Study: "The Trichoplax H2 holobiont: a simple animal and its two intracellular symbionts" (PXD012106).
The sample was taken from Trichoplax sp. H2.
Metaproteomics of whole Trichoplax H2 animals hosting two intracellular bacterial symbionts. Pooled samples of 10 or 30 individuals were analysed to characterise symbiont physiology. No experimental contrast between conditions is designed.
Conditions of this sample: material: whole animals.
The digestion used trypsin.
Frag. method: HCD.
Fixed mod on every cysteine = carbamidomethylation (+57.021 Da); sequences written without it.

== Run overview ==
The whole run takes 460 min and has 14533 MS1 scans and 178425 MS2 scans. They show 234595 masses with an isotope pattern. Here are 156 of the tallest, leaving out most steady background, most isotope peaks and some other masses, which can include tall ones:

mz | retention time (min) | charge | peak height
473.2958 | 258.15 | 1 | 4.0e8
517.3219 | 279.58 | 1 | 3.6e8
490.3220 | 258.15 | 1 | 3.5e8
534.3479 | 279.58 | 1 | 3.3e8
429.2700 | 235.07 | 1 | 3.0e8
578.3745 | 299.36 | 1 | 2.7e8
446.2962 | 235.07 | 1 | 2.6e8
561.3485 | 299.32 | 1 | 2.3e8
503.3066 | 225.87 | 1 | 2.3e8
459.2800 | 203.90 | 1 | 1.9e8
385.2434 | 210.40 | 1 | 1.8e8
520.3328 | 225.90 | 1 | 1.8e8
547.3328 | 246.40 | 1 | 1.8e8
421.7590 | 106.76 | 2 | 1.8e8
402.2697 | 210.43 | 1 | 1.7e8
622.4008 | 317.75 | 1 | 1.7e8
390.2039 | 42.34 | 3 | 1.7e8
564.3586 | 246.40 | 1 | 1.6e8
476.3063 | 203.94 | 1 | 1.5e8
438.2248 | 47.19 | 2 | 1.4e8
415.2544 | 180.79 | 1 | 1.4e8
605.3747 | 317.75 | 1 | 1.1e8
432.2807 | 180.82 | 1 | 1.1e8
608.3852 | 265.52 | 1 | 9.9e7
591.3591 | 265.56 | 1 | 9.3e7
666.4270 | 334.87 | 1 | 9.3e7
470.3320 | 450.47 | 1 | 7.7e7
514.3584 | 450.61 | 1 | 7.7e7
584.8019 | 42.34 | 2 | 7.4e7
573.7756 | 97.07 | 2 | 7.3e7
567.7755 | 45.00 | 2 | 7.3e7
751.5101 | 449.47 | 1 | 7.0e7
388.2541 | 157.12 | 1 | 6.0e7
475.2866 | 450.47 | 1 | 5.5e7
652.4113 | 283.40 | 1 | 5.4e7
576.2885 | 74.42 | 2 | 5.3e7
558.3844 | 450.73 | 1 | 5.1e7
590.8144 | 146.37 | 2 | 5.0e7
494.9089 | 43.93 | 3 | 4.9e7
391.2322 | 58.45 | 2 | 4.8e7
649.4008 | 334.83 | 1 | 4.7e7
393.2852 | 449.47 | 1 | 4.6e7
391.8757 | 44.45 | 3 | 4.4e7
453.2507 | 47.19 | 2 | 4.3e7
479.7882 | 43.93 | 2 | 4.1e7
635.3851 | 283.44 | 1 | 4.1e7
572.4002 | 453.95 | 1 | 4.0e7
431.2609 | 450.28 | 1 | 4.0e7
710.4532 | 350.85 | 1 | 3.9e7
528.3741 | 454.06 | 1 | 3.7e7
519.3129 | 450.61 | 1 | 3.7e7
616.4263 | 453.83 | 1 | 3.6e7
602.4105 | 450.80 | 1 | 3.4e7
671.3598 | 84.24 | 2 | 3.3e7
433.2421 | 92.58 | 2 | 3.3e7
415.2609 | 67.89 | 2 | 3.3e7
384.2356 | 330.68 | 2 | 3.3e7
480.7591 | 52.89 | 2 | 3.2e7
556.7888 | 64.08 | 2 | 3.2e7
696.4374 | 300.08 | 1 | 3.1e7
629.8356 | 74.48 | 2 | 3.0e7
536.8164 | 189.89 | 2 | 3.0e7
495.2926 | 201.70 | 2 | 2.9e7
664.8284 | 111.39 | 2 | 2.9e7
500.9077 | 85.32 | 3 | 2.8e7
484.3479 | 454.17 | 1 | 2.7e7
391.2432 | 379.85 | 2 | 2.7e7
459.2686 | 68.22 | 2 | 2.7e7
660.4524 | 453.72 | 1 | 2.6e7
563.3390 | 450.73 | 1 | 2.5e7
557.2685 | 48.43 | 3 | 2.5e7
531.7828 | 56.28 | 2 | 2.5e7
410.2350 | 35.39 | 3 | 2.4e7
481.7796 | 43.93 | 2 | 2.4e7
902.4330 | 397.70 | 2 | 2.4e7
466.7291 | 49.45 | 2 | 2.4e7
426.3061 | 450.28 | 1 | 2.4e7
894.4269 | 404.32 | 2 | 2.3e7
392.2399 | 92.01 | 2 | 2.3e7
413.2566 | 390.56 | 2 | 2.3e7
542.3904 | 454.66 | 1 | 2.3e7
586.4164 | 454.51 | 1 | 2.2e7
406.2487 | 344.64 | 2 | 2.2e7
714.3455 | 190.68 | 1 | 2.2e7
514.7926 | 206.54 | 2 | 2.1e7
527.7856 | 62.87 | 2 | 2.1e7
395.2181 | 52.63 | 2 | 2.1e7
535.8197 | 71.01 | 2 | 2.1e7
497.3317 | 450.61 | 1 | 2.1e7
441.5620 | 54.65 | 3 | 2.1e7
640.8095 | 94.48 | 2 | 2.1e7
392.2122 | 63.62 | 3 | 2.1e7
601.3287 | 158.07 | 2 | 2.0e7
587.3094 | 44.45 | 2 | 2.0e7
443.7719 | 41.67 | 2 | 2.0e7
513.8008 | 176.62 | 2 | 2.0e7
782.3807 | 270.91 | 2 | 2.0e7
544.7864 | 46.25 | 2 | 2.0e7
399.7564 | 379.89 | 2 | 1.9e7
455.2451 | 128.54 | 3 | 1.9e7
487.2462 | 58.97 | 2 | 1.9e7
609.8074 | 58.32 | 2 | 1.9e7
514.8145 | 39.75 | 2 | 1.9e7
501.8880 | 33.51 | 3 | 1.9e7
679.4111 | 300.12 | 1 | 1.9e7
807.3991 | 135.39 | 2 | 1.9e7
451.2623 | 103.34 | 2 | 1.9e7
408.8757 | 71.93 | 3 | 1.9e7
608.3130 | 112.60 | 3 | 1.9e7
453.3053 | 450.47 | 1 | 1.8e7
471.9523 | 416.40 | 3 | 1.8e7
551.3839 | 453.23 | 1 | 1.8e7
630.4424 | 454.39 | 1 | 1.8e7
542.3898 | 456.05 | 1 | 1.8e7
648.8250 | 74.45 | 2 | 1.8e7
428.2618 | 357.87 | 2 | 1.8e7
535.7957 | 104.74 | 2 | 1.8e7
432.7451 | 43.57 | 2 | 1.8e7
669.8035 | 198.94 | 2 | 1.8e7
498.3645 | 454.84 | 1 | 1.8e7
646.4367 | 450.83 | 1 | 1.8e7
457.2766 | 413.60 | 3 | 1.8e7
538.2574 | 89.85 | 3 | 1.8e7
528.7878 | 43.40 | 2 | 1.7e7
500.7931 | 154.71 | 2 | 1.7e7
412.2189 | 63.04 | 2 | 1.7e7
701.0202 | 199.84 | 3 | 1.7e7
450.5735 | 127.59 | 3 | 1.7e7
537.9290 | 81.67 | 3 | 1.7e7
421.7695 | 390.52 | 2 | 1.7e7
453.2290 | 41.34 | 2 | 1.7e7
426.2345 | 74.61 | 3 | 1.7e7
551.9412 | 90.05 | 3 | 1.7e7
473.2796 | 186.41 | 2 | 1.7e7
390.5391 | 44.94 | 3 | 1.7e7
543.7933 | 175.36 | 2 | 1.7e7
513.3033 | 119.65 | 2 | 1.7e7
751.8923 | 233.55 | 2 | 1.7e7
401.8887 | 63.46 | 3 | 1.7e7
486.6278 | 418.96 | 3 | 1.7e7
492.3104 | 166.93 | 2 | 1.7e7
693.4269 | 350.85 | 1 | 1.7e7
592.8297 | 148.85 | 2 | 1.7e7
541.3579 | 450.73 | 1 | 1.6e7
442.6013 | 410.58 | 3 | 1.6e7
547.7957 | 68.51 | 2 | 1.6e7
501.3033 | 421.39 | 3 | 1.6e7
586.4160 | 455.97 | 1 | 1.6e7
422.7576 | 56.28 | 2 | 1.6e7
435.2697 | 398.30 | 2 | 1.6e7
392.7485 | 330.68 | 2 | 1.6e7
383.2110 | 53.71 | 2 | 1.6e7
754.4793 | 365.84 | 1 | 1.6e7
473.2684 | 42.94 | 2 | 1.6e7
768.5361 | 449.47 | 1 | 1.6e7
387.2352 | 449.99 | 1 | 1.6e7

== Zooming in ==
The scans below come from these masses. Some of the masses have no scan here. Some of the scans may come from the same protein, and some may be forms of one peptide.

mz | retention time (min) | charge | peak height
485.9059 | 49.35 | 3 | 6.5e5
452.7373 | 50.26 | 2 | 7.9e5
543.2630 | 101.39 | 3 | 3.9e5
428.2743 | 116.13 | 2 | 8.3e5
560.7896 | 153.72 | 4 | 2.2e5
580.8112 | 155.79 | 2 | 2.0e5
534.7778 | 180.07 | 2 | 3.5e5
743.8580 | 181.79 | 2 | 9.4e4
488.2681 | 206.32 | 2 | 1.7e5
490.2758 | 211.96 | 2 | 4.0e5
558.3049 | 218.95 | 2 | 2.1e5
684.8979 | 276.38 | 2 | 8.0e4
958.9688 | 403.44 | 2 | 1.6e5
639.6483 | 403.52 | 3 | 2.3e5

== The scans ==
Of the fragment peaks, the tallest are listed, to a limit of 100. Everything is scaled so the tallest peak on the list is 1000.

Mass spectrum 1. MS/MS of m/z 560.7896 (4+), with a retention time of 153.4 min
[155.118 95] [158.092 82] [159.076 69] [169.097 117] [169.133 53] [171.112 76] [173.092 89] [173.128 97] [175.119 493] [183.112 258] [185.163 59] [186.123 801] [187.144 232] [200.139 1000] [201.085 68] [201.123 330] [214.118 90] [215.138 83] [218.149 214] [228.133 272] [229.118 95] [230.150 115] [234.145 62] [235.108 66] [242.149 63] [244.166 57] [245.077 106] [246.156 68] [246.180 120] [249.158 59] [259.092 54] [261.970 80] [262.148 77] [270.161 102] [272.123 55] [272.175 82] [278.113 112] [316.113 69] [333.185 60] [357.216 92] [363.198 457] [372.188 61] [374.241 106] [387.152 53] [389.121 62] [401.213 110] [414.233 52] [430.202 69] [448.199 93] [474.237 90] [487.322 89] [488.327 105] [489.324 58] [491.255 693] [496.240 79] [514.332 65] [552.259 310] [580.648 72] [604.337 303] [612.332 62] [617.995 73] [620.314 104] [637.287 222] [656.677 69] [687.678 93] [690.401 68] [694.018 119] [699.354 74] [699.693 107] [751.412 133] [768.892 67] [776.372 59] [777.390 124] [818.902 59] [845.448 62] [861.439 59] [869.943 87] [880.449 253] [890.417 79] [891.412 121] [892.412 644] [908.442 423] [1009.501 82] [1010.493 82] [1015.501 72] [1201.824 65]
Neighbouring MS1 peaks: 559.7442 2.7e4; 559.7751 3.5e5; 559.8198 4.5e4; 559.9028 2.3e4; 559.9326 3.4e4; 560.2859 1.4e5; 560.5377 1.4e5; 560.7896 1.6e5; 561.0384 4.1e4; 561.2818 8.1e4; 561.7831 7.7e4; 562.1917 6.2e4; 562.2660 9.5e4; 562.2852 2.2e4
Identified fragments:
| m/z | ion |
|---|---|
| 175.119 | y1+ +R |
| 262.148 | y2+ +S |
| 363.198 | y3+ +T |
| 491.255 | y4+ +Q |
| 604.337 | y5+ +L |
| 751.412 | y6+ +F |
| 880.449 | y7+ +E |
| 1009.501 | y8+ +E |
| 777.390 | y13++ |
| 869.943 | y15++ +GK |
| 617.995 | y16+++ +L |
| 699.354 | y18+++ +ED |
| 272.123 | b3+ +AAE |
| 387.152 | b4+ +D |
| 158.092 | y1-NH3+ |
| 474.237 | y4-NH3+ |
| 496.240 | y8-H2O++ |
| 861.439 | y15-NH3++ |
| 316.113 | internal AED |
| 414.233 | internal DLGK |
| 699.693 | y18+++ M+1 |
Peptide candidates:
1) AAEDLGKDSITKEEFLQTSR with an M+2 precursor [very high, 99%]
Protein: EF-hand domain-containing protein (TRIADDRAFT_21712, B3RPL0, Trichoplax adhaerens)

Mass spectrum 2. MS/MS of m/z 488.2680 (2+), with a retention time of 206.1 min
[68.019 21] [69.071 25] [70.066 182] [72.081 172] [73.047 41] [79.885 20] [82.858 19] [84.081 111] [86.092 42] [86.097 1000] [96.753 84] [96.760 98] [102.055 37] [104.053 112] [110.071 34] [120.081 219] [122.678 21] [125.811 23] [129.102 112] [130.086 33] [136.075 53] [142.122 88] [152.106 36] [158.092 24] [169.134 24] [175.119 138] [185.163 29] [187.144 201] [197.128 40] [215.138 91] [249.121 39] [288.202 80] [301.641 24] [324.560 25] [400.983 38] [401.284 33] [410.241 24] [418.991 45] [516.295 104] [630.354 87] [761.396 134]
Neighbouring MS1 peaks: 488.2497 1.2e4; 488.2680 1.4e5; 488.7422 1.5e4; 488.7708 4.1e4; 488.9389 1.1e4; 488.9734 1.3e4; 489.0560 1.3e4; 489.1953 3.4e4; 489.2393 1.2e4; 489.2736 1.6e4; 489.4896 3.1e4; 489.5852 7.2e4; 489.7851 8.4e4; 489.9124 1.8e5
Identified fragments:
| m/z | ion |
|---|---|
| 175.119 | y1+ +R |
| 288.202 | y2+ +L |
| 401.284 | y3+ +L |
| 630.354 | y5+ +ND |
| 761.396 | y6+ +M |
| 215.138 | b2+ +LT |
| 158.092 | y1-NH3+ |
| 197.128 | b2-H2O+ |
| 187.144 | a2+ |
| 86.097 | immonium L/I |
| 104.053 | immonium M |
Peptide candidates:
1) LTMNDLLR [very high, 99%]
Protein: EF-hand domain-containing protein (TRIADDRAFT_21712, B3RPL0, Trichoplax adhaerens)

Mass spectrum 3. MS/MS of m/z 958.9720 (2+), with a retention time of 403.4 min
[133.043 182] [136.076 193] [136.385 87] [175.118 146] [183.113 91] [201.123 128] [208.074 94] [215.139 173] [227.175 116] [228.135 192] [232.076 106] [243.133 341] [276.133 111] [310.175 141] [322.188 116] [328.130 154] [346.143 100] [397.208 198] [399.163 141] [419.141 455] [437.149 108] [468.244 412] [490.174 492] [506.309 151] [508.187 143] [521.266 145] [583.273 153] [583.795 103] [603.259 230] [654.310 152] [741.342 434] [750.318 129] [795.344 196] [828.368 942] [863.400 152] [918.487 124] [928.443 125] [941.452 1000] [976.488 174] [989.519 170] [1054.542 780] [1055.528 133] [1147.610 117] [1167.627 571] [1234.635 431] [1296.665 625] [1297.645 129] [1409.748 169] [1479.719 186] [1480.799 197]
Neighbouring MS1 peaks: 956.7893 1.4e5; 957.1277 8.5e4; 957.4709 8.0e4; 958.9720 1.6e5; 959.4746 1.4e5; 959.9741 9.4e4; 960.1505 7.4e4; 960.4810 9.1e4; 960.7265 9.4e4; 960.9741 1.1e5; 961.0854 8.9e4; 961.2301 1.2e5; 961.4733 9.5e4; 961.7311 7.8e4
Identified fragments:
| m/z | ion |
|---|---|
| 310.175 | y2+ +YK |
| 397.208 | y3+ +S |
| 468.244 | y4+ +A |
| 583.273 | y5+ +D |
| 654.310 | y6+ +A |
| 741.342 | y7+ +S |
| 828.368 | y8+ +S |
| 941.452 | y9+ +L |
| 1054.542 | y10+ +L |
| 1167.627 | y11+ +L |
| 1296.665 | y12+ +E |
| 1409.748 | y13+ +L |
| 1480.799 | y14+ +A |
| 437.149 | b3+ +EFC |
| 508.187 | b4+ +A |
| 750.318 | b6+ +LE |
| 863.400 | b7+ +L |
| 976.488 | b8+ +L |
| 419.141 | b3-H2O+ |
| 490.174 | b4-H2O+ |
| 603.259 | b5-H2O+ |
| 183.113 | internal LS-H2O |
| 201.123 | internal LS |
| 215.139 | internal LE-CO |
| 227.175 | internal LL |
| 232.076 | internal CA |
| 243.133 | internal LE |
| 133.043 | immonium C(cam) |
| 136.076 | immonium Y |
Peptide candidates:
1) EFCALELLLSSADASYK [very high, 99%]
Protein: EF-hand domain-containing protein (TRIADDRAFT_21712, B3RPL0, Trichoplax adhaerens)

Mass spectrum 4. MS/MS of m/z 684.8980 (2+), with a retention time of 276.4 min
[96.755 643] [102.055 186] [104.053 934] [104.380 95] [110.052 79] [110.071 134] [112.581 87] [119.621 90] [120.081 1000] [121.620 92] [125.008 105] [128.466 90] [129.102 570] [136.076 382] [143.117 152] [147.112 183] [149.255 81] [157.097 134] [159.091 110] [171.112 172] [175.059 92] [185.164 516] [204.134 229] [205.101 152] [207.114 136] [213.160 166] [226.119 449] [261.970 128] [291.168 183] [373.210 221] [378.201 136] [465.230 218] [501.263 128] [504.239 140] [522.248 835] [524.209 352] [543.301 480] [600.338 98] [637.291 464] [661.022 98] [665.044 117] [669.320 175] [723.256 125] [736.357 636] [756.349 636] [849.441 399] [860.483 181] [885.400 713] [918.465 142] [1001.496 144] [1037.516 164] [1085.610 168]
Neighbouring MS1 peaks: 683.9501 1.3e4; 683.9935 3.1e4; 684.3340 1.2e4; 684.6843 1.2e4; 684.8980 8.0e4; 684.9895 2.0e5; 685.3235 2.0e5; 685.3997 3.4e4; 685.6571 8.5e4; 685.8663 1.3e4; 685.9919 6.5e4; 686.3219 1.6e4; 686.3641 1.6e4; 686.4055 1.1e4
Identified fragments:
| m/z | ion |
|---|---|
| 147.112 | y1+ +K |
| 373.210 | y3+ +PE |
| 600.338 | y6+ +GVA |
| 860.483 | y8+ +FI |
| 1085.610 | y10+ +PQ |
| 543.301 | y10++ |
| 171.112 | b2+ +GL |
| 129.102 | y1-H2O+ |
| 143.117 | a2+ |
| 102.055 | immonium E |
| 120.081 | immonium F |
Peptide candidates:
1) GLLPQFIGVAPEK [very high, 98%]
Protein: EF-hand domain-containing protein (TRIADDRAFT_21712, B3RPL0, Trichoplax adhaerens)
Likely interfering peptide: IVDGHDVISTMESFGSSSGK (3+), giving y2+ 204.134, b2+ 213.160, y3+ 291.168, y5+ 465.230, y6+ 522.248, b6+ 637.291, y7+ 669.320, b7+ 736.357, y8+ 756.349, b8+ 849.441

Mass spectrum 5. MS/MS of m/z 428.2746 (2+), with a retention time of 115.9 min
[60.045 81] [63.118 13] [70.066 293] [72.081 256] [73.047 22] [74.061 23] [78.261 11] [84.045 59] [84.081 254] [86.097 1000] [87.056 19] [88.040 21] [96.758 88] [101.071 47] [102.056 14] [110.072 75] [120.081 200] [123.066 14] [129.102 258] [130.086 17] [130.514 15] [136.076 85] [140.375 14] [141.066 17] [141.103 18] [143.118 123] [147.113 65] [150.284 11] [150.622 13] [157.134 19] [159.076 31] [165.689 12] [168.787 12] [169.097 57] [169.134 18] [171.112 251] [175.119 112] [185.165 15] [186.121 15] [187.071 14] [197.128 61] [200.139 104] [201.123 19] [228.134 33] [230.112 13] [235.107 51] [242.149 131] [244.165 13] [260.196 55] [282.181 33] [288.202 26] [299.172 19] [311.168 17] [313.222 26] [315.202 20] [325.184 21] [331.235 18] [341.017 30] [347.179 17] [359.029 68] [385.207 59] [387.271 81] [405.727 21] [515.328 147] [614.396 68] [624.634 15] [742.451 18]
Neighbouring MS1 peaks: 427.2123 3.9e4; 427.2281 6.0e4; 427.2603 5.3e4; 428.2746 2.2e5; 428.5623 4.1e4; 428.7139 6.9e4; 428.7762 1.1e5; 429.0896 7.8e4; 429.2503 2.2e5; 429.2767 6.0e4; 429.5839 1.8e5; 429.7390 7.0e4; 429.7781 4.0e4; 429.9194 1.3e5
Identified fragments:
| m/z | ion |
|---|---|
| 175.119 | y1+ +R |
| 288.202 | y2+ +I |
| 387.271 | y3+ +V |
| 515.328 | y4+ +Q |
| 614.396 | y5+ +V |
| 742.451 | y7+ +GA |
| 171.112 | b2+ +LG |
| 242.149 | b3+ +A |
| 143.118 | a2+ |
| 200.139 | internal VQ-CO |
| 228.134 | internal VQ |
| 299.172 | internal AVQ |
| 72.081 | immonium V |
| 84.045 | immonium Q-NH3 |
| 86.097 | immonium L/I |
| 101.071 | immonium Q |
Peptide candidates:
1) LGAVQVIR [very high, 99%]
Protein: EF-hand domain-containing protein (TRIADDRAFT_21712, B3RPL0, Trichoplax adhaerens)

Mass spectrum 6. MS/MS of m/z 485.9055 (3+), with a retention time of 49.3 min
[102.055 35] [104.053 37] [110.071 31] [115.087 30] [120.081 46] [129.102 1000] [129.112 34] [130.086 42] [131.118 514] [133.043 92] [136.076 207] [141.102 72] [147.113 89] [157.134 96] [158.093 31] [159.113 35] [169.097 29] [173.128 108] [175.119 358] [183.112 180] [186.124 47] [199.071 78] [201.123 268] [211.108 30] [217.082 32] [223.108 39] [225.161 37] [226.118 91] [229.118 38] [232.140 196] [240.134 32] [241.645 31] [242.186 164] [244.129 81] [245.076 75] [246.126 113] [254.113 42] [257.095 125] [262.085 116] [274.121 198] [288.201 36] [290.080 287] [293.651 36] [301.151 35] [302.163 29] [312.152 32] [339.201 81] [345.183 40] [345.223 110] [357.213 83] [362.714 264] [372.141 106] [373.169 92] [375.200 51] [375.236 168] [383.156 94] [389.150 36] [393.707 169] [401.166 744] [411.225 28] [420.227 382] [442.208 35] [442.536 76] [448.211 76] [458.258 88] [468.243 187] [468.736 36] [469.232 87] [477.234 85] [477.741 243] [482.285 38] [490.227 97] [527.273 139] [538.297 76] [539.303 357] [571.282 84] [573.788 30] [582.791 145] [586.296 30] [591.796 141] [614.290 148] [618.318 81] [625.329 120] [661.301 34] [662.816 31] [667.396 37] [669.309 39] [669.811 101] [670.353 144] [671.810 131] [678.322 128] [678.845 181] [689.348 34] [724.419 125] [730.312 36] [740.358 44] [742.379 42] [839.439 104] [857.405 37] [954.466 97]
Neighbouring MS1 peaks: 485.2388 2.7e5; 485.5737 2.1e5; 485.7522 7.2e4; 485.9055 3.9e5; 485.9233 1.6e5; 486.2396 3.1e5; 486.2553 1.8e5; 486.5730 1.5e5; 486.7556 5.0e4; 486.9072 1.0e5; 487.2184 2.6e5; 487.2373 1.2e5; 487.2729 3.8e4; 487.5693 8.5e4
Identified fragments:
| m/z | ion |
|---|---|
| 175.119 | y1+ +R |
| 232.140 | y2+ +G |
| 345.223 | y3+ +I |
| 482.285 | y4+ +H |
| 241.645 | y4++ |
| 539.303 | y5+ +G |
| 667.396 | y6+ +K |
| 724.419 | y7+ +G |
| 362.714 | y7++ |
| 839.439 | y8+ +N(deam) |
| 420.227 | y8++ |
| 954.466 | y9+ +D |
| 477.741 | y9++ |
| 527.273 | y10++ +V |
| 591.796 | y11++ +E |
| 671.810 | y12++ +C |
| 448.211 | y12+++ |
| 274.121 | b2+ +LC |
| 158.093 | y1-NH3+ |
| 468.736 | y9-H2O++ |
| 469.232 | y9-NH3++ |
| 582.791 | y11-H2O++ |
| 246.126 | a2+ |
| 301.151 | internal N(deam)GK |
| 389.150 | internal CEV |
| 102.055 | immonium E |
| 110.071 | immonium H |
| 129.112 | immonium R |
| 133.043 | immonium C(cam) |
Peptide candidates:
1) LCEVDN(deam)GKGHIGR [very high, 99%]
Protein: EF-hand domain-containing protein (TRIADDRAFT_21712, B3RPL0, Trichoplax adhaerens)

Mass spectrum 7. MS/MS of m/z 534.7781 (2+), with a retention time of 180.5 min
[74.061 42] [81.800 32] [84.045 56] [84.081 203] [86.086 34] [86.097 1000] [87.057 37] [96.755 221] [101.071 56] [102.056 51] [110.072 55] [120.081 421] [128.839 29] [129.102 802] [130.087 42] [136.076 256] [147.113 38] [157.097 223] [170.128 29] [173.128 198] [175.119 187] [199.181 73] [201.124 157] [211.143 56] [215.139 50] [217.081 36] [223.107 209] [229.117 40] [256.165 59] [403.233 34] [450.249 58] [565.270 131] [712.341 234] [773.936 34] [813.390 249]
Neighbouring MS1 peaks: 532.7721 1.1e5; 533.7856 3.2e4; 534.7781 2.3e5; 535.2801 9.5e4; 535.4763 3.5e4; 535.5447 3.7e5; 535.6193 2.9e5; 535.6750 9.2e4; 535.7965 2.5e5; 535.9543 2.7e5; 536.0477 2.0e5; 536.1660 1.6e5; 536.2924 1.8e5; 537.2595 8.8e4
Identified fragments:
| m/z | ion |
|---|---|
| 175.119 | y1+ +R |
| 450.249 | y3+ +QF |
| 565.270 | y4+ +D |
| 712.341 | y5+ +F |
| 813.390 | y6+ +T |
| 157.097 | b2+ +GV |
| 256.165 | b3+ +V |
| 129.102 | a2+ |
| 173.128 | internal VT-CO |
| 201.124 | internal VT |
| 74.061 | immonium T |
| 84.045 | immonium Q-NH3 |
| 101.071 | immonium Q |
| 120.081 | immonium F |
Peptide candidates:
1) GVVTFDQFR [very high, 99%]
Protein: EF-hand domain-containing protein (TRIADDRAFT_21712, B3RPL0, Trichoplax adhaerens)

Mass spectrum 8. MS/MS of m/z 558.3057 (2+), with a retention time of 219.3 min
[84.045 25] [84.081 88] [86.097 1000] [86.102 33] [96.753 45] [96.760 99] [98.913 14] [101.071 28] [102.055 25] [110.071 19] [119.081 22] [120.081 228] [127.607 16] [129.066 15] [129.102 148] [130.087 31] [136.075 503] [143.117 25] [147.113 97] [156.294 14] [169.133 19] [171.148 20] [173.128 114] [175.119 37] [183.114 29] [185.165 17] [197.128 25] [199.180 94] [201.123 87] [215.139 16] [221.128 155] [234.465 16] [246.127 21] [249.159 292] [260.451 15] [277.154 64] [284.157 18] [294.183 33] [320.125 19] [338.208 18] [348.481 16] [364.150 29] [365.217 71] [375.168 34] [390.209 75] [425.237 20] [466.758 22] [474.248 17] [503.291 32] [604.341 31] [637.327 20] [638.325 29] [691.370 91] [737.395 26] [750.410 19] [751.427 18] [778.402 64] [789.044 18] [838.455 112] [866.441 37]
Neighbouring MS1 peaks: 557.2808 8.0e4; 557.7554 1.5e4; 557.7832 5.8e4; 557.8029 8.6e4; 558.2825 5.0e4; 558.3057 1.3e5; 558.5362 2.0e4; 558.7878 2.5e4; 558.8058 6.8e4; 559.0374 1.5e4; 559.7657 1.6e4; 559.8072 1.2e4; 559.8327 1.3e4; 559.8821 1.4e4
Identified fragments:
| m/z | ion |
|---|---|
| 175.119 | y1+ +R |
| 390.209 | y3+ +TN |
| 503.291 | y4+ +L |
| 604.341 | y5+ +T |
| 691.370 | y6+ +S |
| 778.402 | y7+ +S |
| 338.208 | b3+ +(pyro)-QIL |
| 425.237 | b4+ +S |
| 84.045 | a1+ |
| 197.128 | a2+ |
| 86.097 | immonium L/I |
| 101.071 | immonium Q |
Peptide candidates:
1) (pyro)-QILSSTLTNR [very high, 99%]
Protein: EF-hand domain-containing protein (TRIADDRAFT_21712, B3RPL0, Trichoplax adhaerens)

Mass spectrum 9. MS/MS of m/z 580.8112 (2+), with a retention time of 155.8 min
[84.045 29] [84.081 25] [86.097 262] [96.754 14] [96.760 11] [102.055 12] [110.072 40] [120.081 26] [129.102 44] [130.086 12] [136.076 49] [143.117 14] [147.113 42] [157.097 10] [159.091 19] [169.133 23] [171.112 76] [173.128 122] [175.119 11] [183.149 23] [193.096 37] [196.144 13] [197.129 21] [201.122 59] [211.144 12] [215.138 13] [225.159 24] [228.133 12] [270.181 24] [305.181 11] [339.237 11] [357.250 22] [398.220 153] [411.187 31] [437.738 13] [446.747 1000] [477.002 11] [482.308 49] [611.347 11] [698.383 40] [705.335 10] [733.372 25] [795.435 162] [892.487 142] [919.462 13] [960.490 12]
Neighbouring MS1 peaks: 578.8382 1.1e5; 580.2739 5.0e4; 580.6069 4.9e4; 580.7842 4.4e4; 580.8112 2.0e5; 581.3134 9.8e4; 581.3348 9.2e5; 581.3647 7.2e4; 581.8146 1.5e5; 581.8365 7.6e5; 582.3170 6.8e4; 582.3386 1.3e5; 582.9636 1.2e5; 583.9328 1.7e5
Identified fragments:
| m/z | ion |
|---|---|
| 147.113 | y1+ +K |
| 733.372 | y7+ |
| 960.490 | y9+ +LN |
| 201.122 | b2+ +SI |
| 129.102 | y1-H2O+ |
| 130.086 | y1-NH3+ |
| 173.128 | a2+ |
| 84.045 | immonium E-H2O |
| 84.081 | immonium K-NH3 |
| 86.097 | immonium L/I |
| 102.055 | immonium E |
Peptide candidates:
1) SILNDASAEIK [moderate, 75%]
2) another sequence or form [very low, 25%]
Protein: 3',5'-cyclic-AMP phosphodiesterase (TRIADDRAFT_54830, B3RT43, Trichoplax adhaerens), if the peptide is right
Likely interfering peptide: IGVPPSEPLPR (2+), giving b2+ 171.112, y1+ 175.119, b3+ 270.181, y4+ 482.308, y5+ 611.347, y6+ 698.383, y7+ 795.435, y8+ 892.487

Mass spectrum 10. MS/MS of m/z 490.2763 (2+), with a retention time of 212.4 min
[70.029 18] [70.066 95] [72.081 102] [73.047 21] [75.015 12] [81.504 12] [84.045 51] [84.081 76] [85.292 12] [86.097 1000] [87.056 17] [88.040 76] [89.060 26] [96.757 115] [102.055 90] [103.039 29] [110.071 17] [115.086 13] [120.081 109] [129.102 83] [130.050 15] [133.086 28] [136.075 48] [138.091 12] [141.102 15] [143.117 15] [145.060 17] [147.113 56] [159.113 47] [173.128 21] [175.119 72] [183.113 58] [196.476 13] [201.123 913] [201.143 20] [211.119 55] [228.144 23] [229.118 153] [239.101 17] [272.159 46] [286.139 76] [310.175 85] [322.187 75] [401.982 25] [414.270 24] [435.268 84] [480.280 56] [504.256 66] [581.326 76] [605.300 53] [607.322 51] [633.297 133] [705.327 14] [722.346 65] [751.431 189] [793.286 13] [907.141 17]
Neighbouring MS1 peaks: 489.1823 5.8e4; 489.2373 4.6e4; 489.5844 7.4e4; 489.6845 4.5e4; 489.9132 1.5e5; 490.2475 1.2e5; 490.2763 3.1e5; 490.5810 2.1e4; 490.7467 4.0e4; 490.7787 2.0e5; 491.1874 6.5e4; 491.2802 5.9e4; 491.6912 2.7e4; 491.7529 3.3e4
Identified fragments:
| m/z | ion |
|---|---|
| 147.113 | y1+ +K |
| 310.175 | y2+ +Y |
| 480.280 | y4+ +GL |
| 581.326 | y5+ +T |
| 751.431 | y7+ +GL |
| 229.118 | b2+ +DL |
| 286.139 | b3+ +G |
| 129.102 | y1-H2O+ |
| 88.040 | a1+ |
| 201.123 | a2+ |
| 272.159 | internal GLT |
| 84.081 | immonium K-NH3 |
| 86.097 | immonium L/I |
| 136.075 | immonium Y |
Peptide candidates:
1) DLGLTGLYK [very high, 99%]
Protein: EF-hand domain-containing protein (TRIADDRAFT_21712, B3RPL0, Trichoplax adhaerens)

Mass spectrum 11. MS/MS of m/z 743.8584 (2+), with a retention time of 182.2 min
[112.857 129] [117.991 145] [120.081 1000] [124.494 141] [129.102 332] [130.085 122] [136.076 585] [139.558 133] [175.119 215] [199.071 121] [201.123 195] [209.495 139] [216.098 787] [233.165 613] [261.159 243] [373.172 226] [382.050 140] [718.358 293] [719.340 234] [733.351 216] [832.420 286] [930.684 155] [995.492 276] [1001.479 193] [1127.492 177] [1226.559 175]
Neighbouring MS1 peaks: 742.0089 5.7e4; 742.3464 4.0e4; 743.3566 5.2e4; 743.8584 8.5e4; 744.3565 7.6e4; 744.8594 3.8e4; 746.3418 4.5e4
Identified fragments:
| m/z | ion |
|---|---|
| 175.119 | y1+ +R |
| 733.351 | y6+ |
| 832.420 | y7+ +V |
| 995.492 | y8+ +Y |
| 216.098 | b2+ +SQ |
| 199.071 | b2-NH3+ |
| 120.081 | immonium F |
| 136.076 | immonium Y |
Peptide candidates:
1) SQFQYVNPAFER with an M+1 precursor [high, 85%]
2) another sequence or form [very low, 15%]
Protein: 3',5'-cyclic-AMP phosphodiesterase (TRIADDRAFT_54830, B3RT43, Trichoplax adhaerens)

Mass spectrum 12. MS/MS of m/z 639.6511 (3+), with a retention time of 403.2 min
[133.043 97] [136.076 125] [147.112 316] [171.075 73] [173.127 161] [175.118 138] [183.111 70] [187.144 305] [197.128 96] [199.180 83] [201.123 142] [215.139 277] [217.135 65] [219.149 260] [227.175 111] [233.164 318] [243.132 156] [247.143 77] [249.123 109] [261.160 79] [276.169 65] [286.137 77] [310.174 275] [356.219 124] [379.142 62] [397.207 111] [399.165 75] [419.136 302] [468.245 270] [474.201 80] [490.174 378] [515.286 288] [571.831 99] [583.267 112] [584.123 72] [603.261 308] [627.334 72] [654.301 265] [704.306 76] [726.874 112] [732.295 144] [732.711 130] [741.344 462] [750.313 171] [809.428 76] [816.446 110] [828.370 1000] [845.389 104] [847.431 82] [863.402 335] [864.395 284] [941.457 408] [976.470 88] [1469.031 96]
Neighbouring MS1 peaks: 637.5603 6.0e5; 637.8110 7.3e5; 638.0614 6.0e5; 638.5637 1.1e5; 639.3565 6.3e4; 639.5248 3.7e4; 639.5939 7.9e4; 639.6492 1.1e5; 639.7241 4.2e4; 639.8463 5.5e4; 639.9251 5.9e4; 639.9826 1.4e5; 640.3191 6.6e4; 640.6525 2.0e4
The same neutral mass as scan 3, in a different charge state and at about the same time. Recurring here: scan 3's y2+, y3+, y4+, y5+, y6+, y7+, y8+ and y9+.
Identified fragments:
| m/z | ion |
|---|---|
| 147.112 | y1+ +K |
| 310.174 | y2+ +Y |
| 397.207 | y3+ +S |
| 468.245 | y4+ +A |
| 583.267 | y5+ +D |
| 654.301 | y6+ +A |
| 741.344 | y7+ +S |
| 828.370 | y8+ +S |
| 941.457 | y9+ +L |
| 750.313 | b6+ |
| 863.402 | b7+ +L |
| 976.470 | b8+ +L |
| 419.136 | b3-H2O+ |
| 490.174 | b4-H2O+ |
| 603.261 | b5-H2O+ |
| 732.295 | b6-H2O+ |
| 845.389 | b7-H2O+ |
| 249.123 | a2+ |
| 173.127 | internal LS-CO |
| 183.111 | internal LS-H2O |
| 199.180 | internal LL-CO |
| 201.123 | internal LS |
| 215.139 | internal LE-CO |
| 227.175 | internal LL |
| 243.132 | internal LE |
| 356.219 | internal LEL |
| 379.142 | internal FCA |
| 474.201 | internal CALE |
| 133.043 | immonium C(cam) |
| 136.076 | immonium Y |
Peptide candidates:
1) EFCALELLLSSADASYK [very high, 99%]
Protein: EF-hand domain-containing protein (TRIADDRAFT_21712, B3RPL0, Trichoplax adhaerens)

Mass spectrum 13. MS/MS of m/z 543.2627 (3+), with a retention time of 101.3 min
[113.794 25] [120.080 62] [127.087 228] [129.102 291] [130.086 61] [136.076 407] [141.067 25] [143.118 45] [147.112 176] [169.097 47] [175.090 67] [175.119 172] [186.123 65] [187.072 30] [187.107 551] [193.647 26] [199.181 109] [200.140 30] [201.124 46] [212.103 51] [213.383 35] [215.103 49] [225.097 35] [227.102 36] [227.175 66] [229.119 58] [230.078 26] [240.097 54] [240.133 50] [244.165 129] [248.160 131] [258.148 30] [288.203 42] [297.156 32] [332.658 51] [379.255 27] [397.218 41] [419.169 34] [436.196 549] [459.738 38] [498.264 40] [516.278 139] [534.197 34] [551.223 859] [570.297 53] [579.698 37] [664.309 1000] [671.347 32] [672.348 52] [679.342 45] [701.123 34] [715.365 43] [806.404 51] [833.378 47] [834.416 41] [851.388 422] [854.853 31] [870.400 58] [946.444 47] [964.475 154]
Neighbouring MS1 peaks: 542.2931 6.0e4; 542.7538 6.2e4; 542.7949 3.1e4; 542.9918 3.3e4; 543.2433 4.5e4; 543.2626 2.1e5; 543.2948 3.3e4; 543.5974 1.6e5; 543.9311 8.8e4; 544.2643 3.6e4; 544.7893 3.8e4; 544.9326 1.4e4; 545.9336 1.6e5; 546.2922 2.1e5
Identified fragments:
| m/z | ion |
|---|---|
| 175.119 | y1+ +R |
| 436.196 | y3+ +CT |
| 551.223 | y4+ +D |
| 664.309 | y5+ +I |
| 332.658 | y5++ |
| 834.416 | y7+ +GI |
| 186.123 | b2+ +KG |
| 516.278 | b5+ +QTT |
| 679.342 | b6+ +Y |
| 851.388 | b8+ +DG |
| 964.475 | b9+ +I |
| 419.169 | y3-NH3+ |
| 534.197 | y4-NH3+ |
| 169.097 | b2-NH3+ |
| 297.156 | b3-NH3+ |
| 397.218 | b4-H2O+ |
| 498.264 | b5-H2O+ |
| 833.378 | b8-H2O+ |
| 199.181 | internal II-CO |
| 201.124 | internal ID-CO |
| 227.175 | internal II |
| 229.119 | internal ID |
| 136.076 | immonium Y |
Peptide candidates:
1) KGQTTYDGIIDCTR [very high, 99%]
Protein: EF-hand domain-containing protein (TRIADDRAFT_21712, B3RPL0, Trichoplax adhaerens)

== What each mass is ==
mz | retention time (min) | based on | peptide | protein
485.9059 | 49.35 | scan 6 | LCEVDN(deam)GKGHIGR | EF-hand domain-containing protein (B3RPL0)
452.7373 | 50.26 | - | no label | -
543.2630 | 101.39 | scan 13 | KGQTTYDGIIDCTR | EF-hand domain-containing protein (B3RPL0)
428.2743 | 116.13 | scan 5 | LGAVQVIR | EF-hand domain-containing protein (B3RPL0)
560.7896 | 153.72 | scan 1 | AAEDLGKDSITKEEFLQTSR with an M+2 precursor | EF-hand domain-containing protein (B3RPL0)
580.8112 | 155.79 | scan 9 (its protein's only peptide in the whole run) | SILNDASAEIK (uncertain) | 3',5'-cyclic-AMP phosphodiesterase (B3RT43), if the peptide is right (rests on one peptide)
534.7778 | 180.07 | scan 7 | GVVTFDQFR | EF-hand domain-containing protein (B3RPL0)
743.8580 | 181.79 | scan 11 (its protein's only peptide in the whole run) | SQFQYVNPAFER with an M+1 precursor | 3',5'-cyclic-AMP phosphodiesterase (B3RT43) (rests on one peptide)
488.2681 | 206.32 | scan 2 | LTMNDLLR | EF-hand domain-containing protein (B3RPL0)
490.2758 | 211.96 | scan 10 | DLGLTGLYK | EF-hand domain-containing protein (B3RPL0)
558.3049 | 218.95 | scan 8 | (pyro)-QILSSTLTNR | EF-hand domain-containing protein (B3RPL0)
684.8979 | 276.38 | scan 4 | GLLPQFIGVAPEK | EF-hand domain-containing protein (B3RPL0)
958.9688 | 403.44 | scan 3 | EFCALELLLSSADASYK | EF-hand domain-containing protein (B3RPL0)
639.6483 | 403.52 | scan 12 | EFCALELLLSSADASYK | EF-hand domain-containing protein (B3RPL0)

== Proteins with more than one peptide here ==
- Scans 1, 2, 3, 4, 5, 6, 7, 8, 10, 12 and 13: 10 peptides of EF-hand domain-containing protein (TRIADDRAFT_21712, B3RPL0, Trichoplax adhaerens). These scans cover residues 51-67, 79-97, 214-233, 249-261, 364-376, 380-387, 438-454 and 524-537 of its 642 residues.